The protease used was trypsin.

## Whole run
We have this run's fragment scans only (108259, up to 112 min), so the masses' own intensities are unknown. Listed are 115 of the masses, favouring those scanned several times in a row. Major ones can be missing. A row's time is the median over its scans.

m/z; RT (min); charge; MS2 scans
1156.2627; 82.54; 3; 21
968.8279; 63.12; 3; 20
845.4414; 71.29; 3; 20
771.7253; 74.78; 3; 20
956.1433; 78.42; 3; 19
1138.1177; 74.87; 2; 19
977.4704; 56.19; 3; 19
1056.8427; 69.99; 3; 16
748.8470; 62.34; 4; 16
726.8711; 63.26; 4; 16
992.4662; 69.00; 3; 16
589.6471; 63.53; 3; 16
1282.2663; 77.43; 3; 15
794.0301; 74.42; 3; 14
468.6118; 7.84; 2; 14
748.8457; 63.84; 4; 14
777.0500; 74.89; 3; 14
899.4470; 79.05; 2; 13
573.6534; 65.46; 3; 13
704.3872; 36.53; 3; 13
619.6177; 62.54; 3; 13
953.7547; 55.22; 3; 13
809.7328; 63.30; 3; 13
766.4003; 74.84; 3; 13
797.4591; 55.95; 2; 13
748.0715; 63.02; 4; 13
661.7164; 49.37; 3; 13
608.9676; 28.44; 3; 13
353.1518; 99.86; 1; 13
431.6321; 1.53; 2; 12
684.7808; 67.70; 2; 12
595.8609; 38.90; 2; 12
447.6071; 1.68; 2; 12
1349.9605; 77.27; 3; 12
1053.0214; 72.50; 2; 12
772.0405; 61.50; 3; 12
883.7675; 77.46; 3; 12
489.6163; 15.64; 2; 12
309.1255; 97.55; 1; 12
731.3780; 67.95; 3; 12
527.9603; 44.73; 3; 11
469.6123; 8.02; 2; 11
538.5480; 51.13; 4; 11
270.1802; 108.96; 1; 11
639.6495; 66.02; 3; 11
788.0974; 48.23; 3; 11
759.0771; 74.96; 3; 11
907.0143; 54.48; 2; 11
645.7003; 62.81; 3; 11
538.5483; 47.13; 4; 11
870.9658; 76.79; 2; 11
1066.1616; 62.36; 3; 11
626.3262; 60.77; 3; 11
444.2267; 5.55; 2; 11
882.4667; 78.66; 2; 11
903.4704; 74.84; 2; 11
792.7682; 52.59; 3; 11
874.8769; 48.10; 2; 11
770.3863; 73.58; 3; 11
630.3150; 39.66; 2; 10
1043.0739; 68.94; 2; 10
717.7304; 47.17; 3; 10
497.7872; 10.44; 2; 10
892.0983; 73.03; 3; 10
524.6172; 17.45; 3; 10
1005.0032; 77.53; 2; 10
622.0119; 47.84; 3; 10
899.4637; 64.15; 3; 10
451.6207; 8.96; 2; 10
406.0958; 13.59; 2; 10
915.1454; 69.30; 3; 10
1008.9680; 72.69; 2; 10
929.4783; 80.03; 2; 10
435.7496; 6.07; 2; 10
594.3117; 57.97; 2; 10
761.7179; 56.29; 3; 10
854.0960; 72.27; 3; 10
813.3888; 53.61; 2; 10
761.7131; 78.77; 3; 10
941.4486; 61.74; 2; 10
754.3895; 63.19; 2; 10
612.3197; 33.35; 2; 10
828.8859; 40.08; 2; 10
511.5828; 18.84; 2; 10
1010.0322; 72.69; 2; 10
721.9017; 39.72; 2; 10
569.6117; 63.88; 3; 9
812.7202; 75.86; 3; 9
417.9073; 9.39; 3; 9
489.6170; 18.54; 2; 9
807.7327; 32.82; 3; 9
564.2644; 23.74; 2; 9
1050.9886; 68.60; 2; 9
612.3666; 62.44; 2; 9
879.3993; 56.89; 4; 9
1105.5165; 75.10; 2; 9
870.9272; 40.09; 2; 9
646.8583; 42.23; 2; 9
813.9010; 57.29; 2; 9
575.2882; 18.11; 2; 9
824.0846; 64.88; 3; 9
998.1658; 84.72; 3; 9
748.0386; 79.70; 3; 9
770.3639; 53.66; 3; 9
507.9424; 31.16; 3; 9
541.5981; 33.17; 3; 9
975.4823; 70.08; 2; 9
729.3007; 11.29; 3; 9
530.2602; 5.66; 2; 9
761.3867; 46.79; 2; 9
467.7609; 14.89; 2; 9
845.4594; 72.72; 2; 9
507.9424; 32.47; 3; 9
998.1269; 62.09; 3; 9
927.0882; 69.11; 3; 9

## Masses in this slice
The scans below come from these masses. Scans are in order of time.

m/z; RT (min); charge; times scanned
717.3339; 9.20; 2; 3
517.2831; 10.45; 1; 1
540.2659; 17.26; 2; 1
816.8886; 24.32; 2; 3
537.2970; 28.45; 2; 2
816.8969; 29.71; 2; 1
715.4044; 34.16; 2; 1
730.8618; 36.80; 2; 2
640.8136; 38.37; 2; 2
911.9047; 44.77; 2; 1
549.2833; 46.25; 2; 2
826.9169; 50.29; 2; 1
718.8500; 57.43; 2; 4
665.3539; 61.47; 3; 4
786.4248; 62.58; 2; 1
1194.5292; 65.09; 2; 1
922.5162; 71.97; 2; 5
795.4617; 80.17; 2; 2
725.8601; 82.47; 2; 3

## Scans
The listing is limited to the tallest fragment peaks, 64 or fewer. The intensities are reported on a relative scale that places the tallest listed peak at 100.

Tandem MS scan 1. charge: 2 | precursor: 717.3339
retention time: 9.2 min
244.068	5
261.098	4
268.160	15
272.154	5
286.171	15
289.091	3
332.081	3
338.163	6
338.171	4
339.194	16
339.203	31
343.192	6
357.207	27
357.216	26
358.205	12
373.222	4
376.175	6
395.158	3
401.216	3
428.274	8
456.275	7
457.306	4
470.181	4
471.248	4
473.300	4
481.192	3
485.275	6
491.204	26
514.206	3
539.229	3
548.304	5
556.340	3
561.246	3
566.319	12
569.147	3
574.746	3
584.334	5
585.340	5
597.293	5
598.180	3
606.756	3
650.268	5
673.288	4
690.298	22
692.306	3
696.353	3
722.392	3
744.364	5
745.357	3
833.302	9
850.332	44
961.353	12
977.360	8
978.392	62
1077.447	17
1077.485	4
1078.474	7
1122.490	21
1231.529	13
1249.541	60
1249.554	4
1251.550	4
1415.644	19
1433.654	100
Best hit: AITAVQC(+57.02)QADDNK [confident, 99%]
Interpreted peaks:
- 1433.654: parent
- 978.392: y8
- 850.332: y7
- 339.203: b4-H2O
- 491.204: y4
- 357.216: b4
- 690.298: y6
- 1077.447: y9
- 286.171: b3
- 268.160: b3-H2O
- 1231.529: y11-H2O
- 566.319: b6-H2O
- 961.353: y8-NH3
- 833.302: y7-NH3
- 456.275: b5
- 376.175: y3
- 744.364: b7
- 584.334: b6
- 673.288: y6-NH3
- 1249.554: y11
- 261.098: int(QC(+57.02)-CO)
- 539.229: y9++
- 574.746: y10++
- 556.340: a6
- 289.091: int(QC(+57.02))
- 481.192: y8-NH3++

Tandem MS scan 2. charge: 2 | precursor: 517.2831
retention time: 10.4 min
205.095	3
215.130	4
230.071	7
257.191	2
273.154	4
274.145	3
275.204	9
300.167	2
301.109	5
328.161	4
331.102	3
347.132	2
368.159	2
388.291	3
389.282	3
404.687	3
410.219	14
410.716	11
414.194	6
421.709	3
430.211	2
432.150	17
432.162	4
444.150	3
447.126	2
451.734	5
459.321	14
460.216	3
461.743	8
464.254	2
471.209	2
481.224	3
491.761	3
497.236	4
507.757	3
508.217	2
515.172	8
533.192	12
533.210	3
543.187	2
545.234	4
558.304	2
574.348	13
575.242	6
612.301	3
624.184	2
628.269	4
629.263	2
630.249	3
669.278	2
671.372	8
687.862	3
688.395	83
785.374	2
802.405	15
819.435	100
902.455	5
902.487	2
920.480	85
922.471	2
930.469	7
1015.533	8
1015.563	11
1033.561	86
Best hit: LTMNDAIKK [confident, 99%]
Interpreted peaks:
- 819.435: y7
- 1033.561: parent
- 920.480: y8
- 688.395: y6
- 432.150: int(MNDA)
- 802.405: y7-NH3
- 410.219: y7++
- 459.321: y4
- 574.348: y5
- 275.204: y2
- 671.372: y6-NH3
- 414.194: int(NDAI)
- 575.242: b5
- 451.734: y8-H2O++
- 902.455: y8-H2O
- 301.109: int(NDA)
- 628.269: b6-H2O
- 328.161: b3-H2O
- 388.291: y3
- 460.216: b4
- 347.132: int(TMN)
- 629.263: b6-NH3

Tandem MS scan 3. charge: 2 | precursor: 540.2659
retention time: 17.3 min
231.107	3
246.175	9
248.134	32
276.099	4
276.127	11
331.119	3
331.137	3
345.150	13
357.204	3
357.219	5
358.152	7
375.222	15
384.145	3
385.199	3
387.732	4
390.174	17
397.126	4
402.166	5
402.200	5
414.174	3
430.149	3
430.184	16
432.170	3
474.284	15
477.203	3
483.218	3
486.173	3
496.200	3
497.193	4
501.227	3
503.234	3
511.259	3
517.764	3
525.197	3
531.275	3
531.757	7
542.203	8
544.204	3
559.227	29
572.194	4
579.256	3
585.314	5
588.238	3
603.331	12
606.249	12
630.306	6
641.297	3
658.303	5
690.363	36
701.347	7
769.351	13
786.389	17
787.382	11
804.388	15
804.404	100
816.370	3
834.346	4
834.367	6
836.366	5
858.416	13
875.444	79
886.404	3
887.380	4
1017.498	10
Best hit: (+57.02)-FANSEVEVK [probable, 90%]
Interpreted peaks:
- 804.404: y7
- 875.444: y8
- 690.363: y6
- 786.389: y7-H2O
- 390.174: b3
- 375.222: y3
- 474.284: y4
- 858.416: y8-NH3
- 603.331: y5
- 606.249: b5
- 787.382: y7-NH3
- 531.757: parent-NH3++
- 477.203: b4
- 588.238: b5-H2O

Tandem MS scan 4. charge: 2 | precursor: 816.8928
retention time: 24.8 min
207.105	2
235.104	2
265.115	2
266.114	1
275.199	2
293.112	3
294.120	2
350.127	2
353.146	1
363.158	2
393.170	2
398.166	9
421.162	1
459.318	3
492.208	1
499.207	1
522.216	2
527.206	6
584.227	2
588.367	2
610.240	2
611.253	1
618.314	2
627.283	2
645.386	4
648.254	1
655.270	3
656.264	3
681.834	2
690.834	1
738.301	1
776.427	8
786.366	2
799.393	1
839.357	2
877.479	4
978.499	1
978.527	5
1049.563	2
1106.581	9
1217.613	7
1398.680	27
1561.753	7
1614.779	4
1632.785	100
Best hit: AYYEGATTMADIAKK [confident, 99%]
Interpreted peaks:
- 1632.785: parent
- 1398.680: y13
- 1106.581: y11
- 398.166: b3
- 776.427: y7
- 1561.753: y14
- 1217.613: y12-H2O
- 527.206: b4
- 978.527: y9
- 645.386: y6
- 877.479: y8
- 459.318: y4
- 655.270: b6
- 293.112: int(YE)
- 618.314: y12++
- 265.115: int(YE-CO)
- 235.104: b2
- 1049.563: y10
- 584.227: b5
- 839.357: b8-H2O
- 738.301: b7-H2O
- 690.834: y13-H2O++

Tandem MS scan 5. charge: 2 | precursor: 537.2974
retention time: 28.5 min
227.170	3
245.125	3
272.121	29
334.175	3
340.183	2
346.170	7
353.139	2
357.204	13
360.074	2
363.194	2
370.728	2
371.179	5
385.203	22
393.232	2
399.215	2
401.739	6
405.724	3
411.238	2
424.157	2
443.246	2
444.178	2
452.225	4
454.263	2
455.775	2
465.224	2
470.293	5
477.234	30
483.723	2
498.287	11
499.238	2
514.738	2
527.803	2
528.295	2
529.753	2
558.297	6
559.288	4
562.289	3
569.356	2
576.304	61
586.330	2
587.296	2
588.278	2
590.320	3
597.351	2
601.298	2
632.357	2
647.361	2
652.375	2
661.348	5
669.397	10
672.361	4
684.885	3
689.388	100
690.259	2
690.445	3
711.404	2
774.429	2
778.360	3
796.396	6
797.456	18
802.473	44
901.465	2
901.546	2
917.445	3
Best hit: DGVILVNTSR [confident, 99%]
Interpreted peaks:
- 689.388: y6
- 576.304: y5
- 802.473: y7
- 477.234: y4
- 272.121: b3
- 385.203: b4
- 498.287: b5
- 346.170: y3-NH3
- 558.297: y5-H2O
- 401.739: y7++
- 470.293: a5
- 672.361: y6-NH3
- 245.125: y2-NH3
- 711.404: b7
- 569.356: a6
- 528.295: parent-H2O++
- 363.194: y3
- 901.546: y8
- 393.232: y7-NH3++
- 597.351: b6

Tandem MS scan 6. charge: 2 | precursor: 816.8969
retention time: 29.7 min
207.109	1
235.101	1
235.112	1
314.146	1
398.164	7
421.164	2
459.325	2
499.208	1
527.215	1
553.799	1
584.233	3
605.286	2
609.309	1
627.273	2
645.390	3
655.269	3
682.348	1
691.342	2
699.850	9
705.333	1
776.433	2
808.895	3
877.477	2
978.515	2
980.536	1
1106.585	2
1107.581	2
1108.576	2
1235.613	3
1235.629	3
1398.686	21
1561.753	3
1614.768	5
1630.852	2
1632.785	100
The same precursor as scan 4, but 5 min later. Shared peaks include that scan's y4, y6, y7, y8, y9, y11, y13 and y14.
Best hit: AYYEGATTMADIAKK [confident, 99%]
Interpreted peaks:
- 1632.785: parent
- 1398.686: y13
- 699.850: y13++
- 398.164: b3
- 1561.753: y14
- 645.390: y6
- 655.269: b6
- 1235.629: y12
- 584.233: b5
- 877.477: y8
- 627.273: a6
- 1108.576: y11 2nd isotope
- 776.433: y7
- 978.515: y9
- 1107.581: y11 isotope
- 459.325: y4
- 691.342: y13-NH3++
- 1106.585: y11
- 527.215: b4
- 609.309: y12-H2O++
- 207.109: a2
- 553.799: y11++

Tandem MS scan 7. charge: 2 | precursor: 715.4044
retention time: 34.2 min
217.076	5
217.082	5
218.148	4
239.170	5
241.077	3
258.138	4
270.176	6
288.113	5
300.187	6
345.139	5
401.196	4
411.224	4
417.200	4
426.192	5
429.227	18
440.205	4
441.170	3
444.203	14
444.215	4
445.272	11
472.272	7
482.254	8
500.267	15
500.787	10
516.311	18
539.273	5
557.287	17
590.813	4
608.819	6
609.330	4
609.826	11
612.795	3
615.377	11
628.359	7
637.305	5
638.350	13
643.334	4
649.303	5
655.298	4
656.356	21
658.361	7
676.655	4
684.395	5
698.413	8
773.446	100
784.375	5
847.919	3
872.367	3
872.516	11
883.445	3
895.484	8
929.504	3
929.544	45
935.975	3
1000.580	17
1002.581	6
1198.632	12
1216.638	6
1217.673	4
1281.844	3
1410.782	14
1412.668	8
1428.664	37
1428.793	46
Best hit: not identified

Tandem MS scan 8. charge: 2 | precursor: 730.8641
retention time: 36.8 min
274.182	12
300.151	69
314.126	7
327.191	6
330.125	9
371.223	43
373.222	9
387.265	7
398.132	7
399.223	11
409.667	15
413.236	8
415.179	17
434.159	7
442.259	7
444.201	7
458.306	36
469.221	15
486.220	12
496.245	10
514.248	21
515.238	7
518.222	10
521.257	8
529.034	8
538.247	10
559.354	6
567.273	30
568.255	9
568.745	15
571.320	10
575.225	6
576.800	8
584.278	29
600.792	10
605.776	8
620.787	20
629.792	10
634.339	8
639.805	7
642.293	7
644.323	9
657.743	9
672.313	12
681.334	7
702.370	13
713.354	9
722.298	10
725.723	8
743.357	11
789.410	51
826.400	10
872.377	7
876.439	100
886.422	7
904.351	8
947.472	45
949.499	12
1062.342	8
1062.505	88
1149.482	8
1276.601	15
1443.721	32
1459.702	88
Best hit: ALDVDASSDEAIVR [confident, 99%]
Interpreted peaks:
- 876.439: y8
- 1062.505: y10
- 300.151: b3
- 789.410: y7
- 947.472: y9
- 458.306: y4
- 567.273: b6-H2O
- 514.248: b5
- 1276.601: y12
- 702.370: y6
- 274.182: y2
- 672.313: b7
- 399.223: b4
- 496.245: b5-H2O
- 629.792: y12-H2O++
- 330.125: int(DVD)
- 644.323: a7
- 413.236: int(EAIV)
- 387.265: y3

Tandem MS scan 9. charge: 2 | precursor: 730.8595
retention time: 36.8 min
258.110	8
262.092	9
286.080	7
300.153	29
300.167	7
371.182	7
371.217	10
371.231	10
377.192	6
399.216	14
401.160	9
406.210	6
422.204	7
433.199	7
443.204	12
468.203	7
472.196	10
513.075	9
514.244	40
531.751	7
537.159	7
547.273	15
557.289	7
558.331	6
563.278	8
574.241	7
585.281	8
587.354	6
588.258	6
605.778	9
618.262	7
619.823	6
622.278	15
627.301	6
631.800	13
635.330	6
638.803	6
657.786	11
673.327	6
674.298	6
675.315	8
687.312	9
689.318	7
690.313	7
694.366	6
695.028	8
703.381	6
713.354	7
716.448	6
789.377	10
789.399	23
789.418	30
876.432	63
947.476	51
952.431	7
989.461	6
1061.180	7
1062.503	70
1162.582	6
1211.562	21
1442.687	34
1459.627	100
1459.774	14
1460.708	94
Same precursor as scan 8 and at about the same time. Recurring here: scan 8's b3, b4, b5, y7, y8, y9 and y10.
Best hit: ALDVDASSDEAIVR [confident, 99%]
Interpreted peaks:
- 1460.708: parent
- 1062.503: y10
- 876.432: y8
- 947.476: y9
- 514.244: b5
- 789.418: y7
- 300.153: b3
- 399.216: b4
- 585.281: b6
- 531.751: y10++
- 557.289: a6
- 587.354: y5
- 638.803: y12++

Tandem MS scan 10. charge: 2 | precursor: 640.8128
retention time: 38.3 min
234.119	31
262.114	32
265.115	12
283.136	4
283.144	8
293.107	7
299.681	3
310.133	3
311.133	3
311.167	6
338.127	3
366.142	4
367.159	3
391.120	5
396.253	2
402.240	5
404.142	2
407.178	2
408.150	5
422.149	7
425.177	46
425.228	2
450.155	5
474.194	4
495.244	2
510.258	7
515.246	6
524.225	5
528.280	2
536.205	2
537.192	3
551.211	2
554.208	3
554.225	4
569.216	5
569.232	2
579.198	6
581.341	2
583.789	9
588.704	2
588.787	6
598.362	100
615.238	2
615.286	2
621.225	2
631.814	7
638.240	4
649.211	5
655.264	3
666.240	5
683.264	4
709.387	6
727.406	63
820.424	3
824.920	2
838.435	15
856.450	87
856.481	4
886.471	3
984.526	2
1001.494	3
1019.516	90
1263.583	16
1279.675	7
Best hit: NFYEEPVNIR [confident, 99%]
Interpreted peaks:
- 598.362: y5
- 1019.516: y8
- 856.450: y7
- 727.406: y6
- 425.177: b3
- 262.114: b2
- 234.119: a2
- 838.435: y7-H2O
- 583.789: y9++
- 631.814: parent-H2O++
- 510.258: y8++
- 311.167: int(PVN)
- 709.387: y6-H2O
- 569.216: int(FYEE)
- 408.150: b3-NH3
- 402.240: y3
- 666.240: b5-NH3
- 554.225: b4
- 683.264: b5
- 655.264: a5
- 537.192: b4-NH3
- 299.681: y5++
- 1001.494: y8-H2O
- 536.205: b4-H2O
- 581.341: y5-NH3
- 407.178: b3-H2O

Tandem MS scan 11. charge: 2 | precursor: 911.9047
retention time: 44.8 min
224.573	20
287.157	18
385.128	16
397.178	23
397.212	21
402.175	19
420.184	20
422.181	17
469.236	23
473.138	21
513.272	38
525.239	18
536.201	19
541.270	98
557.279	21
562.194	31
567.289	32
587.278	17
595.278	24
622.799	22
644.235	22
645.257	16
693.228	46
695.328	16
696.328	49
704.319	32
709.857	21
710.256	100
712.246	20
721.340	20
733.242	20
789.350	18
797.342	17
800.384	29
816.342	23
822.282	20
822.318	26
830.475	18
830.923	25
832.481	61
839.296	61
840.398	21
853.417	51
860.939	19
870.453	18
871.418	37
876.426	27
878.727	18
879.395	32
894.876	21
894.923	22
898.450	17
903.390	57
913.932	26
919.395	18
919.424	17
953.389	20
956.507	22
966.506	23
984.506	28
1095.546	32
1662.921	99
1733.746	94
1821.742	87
Best hit: AANAGGVATSALEMC(+57.02)QNSA [probable, 90%]
Interpreted peaks:
- 710.256: y6
- 541.270: b7
- 1733.746: b18
- 839.296: y7
- 903.390: parent-NH3++
- 853.417: b11-H2O
- 696.328: b9-NH3
- 693.228: y6-NH3
- 513.272: a7
- 871.418: b11
- 562.194: y5-NH3
- 800.384: b10
- 984.506: b12
- 595.278: b8-NH3
- 956.507: a12

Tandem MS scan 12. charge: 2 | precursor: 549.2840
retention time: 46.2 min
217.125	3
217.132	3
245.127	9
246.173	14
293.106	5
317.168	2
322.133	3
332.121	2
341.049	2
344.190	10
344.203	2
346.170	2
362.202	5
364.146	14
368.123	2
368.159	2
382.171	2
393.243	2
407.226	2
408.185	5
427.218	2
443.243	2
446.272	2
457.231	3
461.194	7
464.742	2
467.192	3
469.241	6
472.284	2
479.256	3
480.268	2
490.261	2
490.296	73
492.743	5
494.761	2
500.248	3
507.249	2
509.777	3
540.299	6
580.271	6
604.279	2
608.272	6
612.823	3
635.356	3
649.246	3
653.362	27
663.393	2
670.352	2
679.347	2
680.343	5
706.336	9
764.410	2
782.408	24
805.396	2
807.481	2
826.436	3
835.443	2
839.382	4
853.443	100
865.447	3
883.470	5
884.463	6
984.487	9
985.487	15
Best hit: LMAEYPFVK [confident, 99%]
Interpreted peaks:
- 853.443: y7
- 490.296: y4
- 653.362: y5
- 782.408: y6
- 364.146: int(AEY)
- 245.127: b2
- 984.487: y8
- 608.272: b5
- 492.743: y8++
- 217.132: a2
- 427.218: y7++
- 393.243: y3
- 764.410: y6-H2O
- 835.443: y7-H2O

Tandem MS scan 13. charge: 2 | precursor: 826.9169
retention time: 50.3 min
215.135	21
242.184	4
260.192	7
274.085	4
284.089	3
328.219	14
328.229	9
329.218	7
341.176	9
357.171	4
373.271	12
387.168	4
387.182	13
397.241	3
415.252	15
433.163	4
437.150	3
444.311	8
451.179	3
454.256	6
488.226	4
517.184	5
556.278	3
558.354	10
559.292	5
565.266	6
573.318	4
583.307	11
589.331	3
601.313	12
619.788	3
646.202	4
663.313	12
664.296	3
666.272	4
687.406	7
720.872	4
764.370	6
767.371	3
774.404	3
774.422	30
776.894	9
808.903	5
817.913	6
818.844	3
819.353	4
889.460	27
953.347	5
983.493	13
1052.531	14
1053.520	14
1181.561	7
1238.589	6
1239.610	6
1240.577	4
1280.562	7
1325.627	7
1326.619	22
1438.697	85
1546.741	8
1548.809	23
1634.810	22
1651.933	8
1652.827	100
Best hit: TLLSGEYDSENAIIK [confident, 99%]
Interpreted peaks:
- 1652.827: parent
- 1438.697: y13
- 774.422: y7
- 889.460: y8
- 215.135: b2
- 415.252: b4
- 1052.531: y9
- 328.219: b3
- 387.182: int(LSGE)
- 601.313: b6
- 663.313: y12++
- 373.271: y3
- 583.307: b6-H2O
- 558.354: y5
- 444.311: y4
- 1280.562: b12
- 1325.627: y12
- 1181.561: y10
- 687.406: y6
- 260.192: y2
- 764.370: b7
- 454.256: b5-H2O
- 817.913: parent-H2O++
- 1238.589: y11
- 242.184: y2-H2O
- 573.318: a6
- 619.788: y11++
- 397.241: b4-H2O

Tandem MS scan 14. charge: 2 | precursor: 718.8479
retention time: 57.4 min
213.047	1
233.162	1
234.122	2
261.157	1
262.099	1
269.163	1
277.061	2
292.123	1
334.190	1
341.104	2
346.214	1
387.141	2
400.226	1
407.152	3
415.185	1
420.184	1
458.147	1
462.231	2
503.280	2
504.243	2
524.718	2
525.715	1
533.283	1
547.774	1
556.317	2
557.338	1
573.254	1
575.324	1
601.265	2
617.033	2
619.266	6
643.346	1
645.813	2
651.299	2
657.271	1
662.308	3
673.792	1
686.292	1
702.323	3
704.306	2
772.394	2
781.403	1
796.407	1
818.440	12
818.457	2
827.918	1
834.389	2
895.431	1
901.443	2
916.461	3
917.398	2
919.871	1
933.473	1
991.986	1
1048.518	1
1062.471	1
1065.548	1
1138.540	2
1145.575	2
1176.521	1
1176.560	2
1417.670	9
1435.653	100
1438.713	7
Best hit: IFENDPFAKLDQ [confident, 99%]
Interpreted peaks:
- 818.440: y7
- 619.266: b5
- 662.308: y11++
- 1176.560: y10
- 503.280: y4
- 917.398: b8-NH3
- 504.243: b4
- 601.265: b5-H2O
- 645.813: b11++
- 556.317: y5-H2O
- 262.099: y2
- 261.157: b2
- 933.473: y8
- 233.162: a2

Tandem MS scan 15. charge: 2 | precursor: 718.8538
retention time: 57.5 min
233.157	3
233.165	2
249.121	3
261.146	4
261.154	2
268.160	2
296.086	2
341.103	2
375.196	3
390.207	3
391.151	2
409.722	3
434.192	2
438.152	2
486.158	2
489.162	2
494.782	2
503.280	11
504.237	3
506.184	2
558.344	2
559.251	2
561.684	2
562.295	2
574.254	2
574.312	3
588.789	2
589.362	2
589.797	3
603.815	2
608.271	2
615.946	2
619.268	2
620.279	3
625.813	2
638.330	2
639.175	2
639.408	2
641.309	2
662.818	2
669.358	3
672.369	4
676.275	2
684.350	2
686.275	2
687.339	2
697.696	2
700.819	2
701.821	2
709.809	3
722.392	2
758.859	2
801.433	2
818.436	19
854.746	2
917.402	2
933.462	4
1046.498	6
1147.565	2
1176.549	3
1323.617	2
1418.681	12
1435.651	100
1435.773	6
The same precursor as scan 14 and at about the same time. The peaks in common include scan 14's b2, b4, b5, y4, y7, y8 and y10.
Best hit: IFENDPFAKLDQ [confident, 99%]
Interpreted peaks:
- 818.436: y7
- 503.280: y4
- 933.462: y8
- 672.369: int(PFAKLD)
- 504.237: b4
- 574.312: y5
- 1176.549: y10
- 409.722: y7++
- 261.154: b2
- 1323.617: y11
- 506.184: int(FEND)
- 619.268: b5
- 917.402: b8-NH3
- 233.165: a2

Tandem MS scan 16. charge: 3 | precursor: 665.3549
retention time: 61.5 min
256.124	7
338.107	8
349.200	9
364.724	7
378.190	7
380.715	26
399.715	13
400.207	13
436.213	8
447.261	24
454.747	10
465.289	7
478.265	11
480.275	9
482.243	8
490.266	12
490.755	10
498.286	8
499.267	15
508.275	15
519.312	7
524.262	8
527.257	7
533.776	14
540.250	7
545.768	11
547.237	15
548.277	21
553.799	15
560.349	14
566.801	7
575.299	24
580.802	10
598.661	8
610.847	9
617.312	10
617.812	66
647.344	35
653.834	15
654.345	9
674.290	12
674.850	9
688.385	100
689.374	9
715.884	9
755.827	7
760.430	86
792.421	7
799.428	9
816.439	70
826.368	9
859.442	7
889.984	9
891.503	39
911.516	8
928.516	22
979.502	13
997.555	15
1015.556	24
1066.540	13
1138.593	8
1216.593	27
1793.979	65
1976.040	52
Best hit: AEPLHVIPASYQIEDALK [confident, 99%]
Interpreted peaks:
- 688.385: y6
- 760.430: b7
- 816.439: y7
- 617.812: y11++
- 1793.979: y16
- 647.344: b6
- 1216.593: y11-H2O
- 380.715: b7++
- 1015.556: b10
- 575.299: y5
- 928.516: b9
- 548.277: b5
- 499.267: b10-H2O++
- 997.555: b10-H2O
- 508.275: b10++
- 653.834: b12++
- 533.776: y9++
- 560.349: int(PLHVI)
- 979.502: y8
- 400.207: y7-NH3++
- 1066.540: y9
- 399.715: y7-H2O++
- 490.266: y8++
- 580.802: b11-H2O++
- 799.428: y7-NH3
- 598.661: y16+++
- 792.421: y14++
- 859.442: b16-NH3++

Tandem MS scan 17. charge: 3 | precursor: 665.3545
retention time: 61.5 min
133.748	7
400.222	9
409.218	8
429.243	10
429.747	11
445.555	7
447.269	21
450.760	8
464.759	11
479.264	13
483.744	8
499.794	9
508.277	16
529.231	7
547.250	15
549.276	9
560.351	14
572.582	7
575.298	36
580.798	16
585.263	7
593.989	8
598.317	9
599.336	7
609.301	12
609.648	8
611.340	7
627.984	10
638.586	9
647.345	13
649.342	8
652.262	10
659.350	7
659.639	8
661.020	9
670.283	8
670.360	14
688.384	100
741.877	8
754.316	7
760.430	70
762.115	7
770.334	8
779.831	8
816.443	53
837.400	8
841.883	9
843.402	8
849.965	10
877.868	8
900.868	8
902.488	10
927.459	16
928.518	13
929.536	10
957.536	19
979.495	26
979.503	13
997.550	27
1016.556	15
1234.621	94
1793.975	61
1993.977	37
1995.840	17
The same precursor as scan 16 and at about the same time. Shared peaks include scan 16's b7, b9, b10++, y5, y6, y7, y8 and y16.
Best hit: AEPLHVIPASYQIEDALK [confident, 99%]
Interpreted peaks:
- 688.384: y6
- 1234.621: y11
- 760.430: b7
- 1793.975: y16
- 816.443: y7
- 575.298: y5
- 997.550: b10-H2O
- 447.269: int(PLHV)
- 580.798: b11-H2O++
- 508.277: b10++
- 547.250: int(PASYQ)
- 560.351: int(PLHVI)
- 647.345: b6
- 979.503: y8
- 928.518: b9
- 609.301: y11-NH3++
- 464.759: b9++
- 429.243: b8++
- 659.350: parent-H2O+++

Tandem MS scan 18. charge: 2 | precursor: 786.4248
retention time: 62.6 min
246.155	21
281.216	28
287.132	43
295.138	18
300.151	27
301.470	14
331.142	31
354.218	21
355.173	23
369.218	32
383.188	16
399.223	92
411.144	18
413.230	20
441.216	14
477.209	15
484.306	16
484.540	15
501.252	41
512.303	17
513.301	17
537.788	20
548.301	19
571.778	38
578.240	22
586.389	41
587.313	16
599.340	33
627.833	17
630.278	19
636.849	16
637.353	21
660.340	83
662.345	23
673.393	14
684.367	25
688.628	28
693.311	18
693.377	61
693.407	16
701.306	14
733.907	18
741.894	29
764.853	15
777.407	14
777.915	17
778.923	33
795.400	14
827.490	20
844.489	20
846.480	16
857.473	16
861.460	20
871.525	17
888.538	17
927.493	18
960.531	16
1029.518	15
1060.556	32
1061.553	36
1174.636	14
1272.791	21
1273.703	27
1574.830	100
Best hit: ADIVLTDEELNIVK [probable, 90%]
Interpreted peaks:
- 399.223: b4
- 586.389: y5
- 1061.553: y9 isotope
- 1060.556: y9
- 741.894: y13-H2O++
- 300.151: b3
- 637.353: y11++ isotope
- 844.489: y7
- 512.303: b5
- 777.915: parent-NH3++
- 587.313: y10++
- 636.849: y11++
- 693.407: y12++
- 777.407: parent-H2O++

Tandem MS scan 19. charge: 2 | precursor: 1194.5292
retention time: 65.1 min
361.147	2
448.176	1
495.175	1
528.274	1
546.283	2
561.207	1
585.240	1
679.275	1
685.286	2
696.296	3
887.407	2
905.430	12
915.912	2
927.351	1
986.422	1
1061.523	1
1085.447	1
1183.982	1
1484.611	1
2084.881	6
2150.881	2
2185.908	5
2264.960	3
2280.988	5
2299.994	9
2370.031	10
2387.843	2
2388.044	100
Best hit: QSYSMVDDTHYGVPFDNGATIA [probable, 90%]
Interpreted peaks:
- 2388.044: parent
- 905.430: y9
- 2084.881: b19
- 2185.908: b20
- 2280.988: b21-H2O
- 696.296: b6
- 887.407: y17-H2O++
- 546.283: y6
- 361.147: b3-H2O
- 528.274: y6-H2O
- 679.275: b6-NH3
- 1061.523: y11
- 448.176: b4-H2O

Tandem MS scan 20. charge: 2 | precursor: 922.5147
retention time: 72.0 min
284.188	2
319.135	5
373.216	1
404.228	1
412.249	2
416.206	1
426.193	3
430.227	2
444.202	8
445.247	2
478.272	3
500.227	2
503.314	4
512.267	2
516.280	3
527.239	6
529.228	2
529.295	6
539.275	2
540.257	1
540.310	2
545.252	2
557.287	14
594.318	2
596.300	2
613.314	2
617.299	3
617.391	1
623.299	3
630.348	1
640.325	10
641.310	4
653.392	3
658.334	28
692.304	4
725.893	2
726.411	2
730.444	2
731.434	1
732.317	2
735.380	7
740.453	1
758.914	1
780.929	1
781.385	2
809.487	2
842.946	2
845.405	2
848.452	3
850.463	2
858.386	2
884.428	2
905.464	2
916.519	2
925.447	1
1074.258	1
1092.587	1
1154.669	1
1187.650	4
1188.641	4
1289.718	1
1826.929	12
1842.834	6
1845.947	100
Best hit: LAVIGAGAVGSTLAFAAAQR [likely, 65%]; or anything else [unlikely, 35%]
Interpreted peaks:
- 653.392: b8
- 516.280: y5
- 809.487: b10
- 445.247: y4
- 780.929: y17++
- 1092.587: y11

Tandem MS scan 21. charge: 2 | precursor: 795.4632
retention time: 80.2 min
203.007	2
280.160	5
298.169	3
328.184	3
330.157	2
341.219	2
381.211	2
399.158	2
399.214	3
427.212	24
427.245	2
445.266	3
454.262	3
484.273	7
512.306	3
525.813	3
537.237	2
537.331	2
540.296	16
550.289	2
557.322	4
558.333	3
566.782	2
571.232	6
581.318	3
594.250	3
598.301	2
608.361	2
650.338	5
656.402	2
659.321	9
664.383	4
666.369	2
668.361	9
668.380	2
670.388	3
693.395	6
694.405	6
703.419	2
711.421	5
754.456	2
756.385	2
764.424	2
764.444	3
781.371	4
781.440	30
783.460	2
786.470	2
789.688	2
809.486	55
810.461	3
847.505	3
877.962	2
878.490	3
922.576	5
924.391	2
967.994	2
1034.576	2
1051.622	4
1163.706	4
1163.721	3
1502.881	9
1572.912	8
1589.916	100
Best hit: SPLEIQLPGPLNALK [confident, 99%]
Interpreted peaks:
- 1589.916: parent
- 809.486: y8
- 781.440: b7
- 427.212: b4
- 540.296: b5
- 1502.881: y14
- 668.361: b6
- 484.273: int(LEIQ)
- 694.405: y13-H2O++
- 650.338: b6-H2O
- 922.576: y9
- 280.160: b3-H2O
- 1163.721: y11
- 298.169: b3
- 512.306: a5
- 878.490: b8
- 445.266: y4
- 525.813: y10++
- 764.424: b7-NH3
- 703.419: y13++
- 786.470: parent-H2O++

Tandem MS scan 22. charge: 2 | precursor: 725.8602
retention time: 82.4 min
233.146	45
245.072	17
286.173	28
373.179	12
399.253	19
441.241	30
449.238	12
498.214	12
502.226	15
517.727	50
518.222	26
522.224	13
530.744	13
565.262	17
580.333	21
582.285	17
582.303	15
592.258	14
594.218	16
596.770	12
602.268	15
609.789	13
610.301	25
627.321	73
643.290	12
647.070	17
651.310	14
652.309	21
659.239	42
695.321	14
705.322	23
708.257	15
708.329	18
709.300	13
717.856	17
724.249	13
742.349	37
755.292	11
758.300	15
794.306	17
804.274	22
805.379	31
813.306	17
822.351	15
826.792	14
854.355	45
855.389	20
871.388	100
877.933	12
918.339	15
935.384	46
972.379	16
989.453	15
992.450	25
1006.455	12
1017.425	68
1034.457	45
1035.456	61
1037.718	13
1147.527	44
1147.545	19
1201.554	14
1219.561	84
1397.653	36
Best hit: LVNNWDEYIATI [confident, 99%]
Interpreted peaks:
- 871.388: b7
- 627.321: b5
- 1017.425: b8-NH3
- 233.146: y2
- 854.355: b7-NH3
- 1034.457: b8
- 742.349: b6
- 441.241: b4
- 286.173: y3-H2O
- 610.301: b5-NH3
- 992.450: y8-H2O
- 580.333: y5
- 399.253: y4-H2O
- 1147.545: b9
- 594.218: int(WDEY)
- 1201.554: b10-NH3
- 1006.455: a8
- 449.238: int(YIAT)

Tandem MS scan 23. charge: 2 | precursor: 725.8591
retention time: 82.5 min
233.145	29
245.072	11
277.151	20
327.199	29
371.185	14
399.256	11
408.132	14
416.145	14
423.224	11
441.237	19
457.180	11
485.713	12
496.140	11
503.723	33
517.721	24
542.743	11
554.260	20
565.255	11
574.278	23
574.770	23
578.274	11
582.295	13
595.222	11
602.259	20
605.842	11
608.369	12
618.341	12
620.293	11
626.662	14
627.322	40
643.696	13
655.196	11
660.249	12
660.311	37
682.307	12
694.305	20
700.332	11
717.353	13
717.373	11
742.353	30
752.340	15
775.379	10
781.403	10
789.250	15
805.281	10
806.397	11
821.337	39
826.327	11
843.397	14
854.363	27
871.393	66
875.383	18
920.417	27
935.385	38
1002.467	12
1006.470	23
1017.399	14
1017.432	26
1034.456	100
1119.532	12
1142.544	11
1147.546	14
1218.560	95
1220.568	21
The same precursor as scan 22 and at about the same time. Shared peaks include scan 22's b4, b5, b6, b7, b8, b9 and y2.
Best hit: LVNNWDEYIATI [confident, 99%]
Interpreted peaks:
- 1034.456: b8
- 1218.560: b10
- 871.393: b7
- 627.322: b5
- 742.353: b6
- 233.145: y2
- 327.199: b3
- 854.363: b7-NH3
- 1017.432: b8-NH3
- 1220.568: y10-H2O
- 277.151: int(YI)
- 441.237: b4
- 843.397: a7
- 1147.546: b9
- 717.353: parent-NH3++
- 399.256: y4-H2O
- 806.397: y7-H2O

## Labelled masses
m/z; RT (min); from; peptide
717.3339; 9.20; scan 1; AITAVQC(+57.02)QADDNK
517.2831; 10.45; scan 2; LTMNDAIKK
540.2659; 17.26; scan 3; (+57.02)-FANSEVEVK
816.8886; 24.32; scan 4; AYYEGATTMADIAKK
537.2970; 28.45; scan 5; DGVILVNTSR
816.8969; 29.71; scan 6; AYYEGATTMADIAKK
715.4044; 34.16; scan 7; no label
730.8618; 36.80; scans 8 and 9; ALDVDASSDEAIVR
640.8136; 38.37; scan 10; NFYEEPVNIR
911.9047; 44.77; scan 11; AANAGGVATSALEMC(+57.02)QNSA
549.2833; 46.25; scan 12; LMAEYPFVK
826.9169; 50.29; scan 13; TLLSGEYDSENAIIK
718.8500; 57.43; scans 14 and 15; IFENDPFAKLDQ
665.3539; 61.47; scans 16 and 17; AEPLHVIPASYQIEDALK
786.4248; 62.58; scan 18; ADIVLTDEELNIVK
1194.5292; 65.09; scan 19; QSYSMVDDTHYGVPFDNGATIA
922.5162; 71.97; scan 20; LAVIGAGAVGSTLAFAAAQR (uncertain)
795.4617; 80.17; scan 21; SPLEIQLPGPLNALK
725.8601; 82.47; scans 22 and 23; LVNNWDEYIATI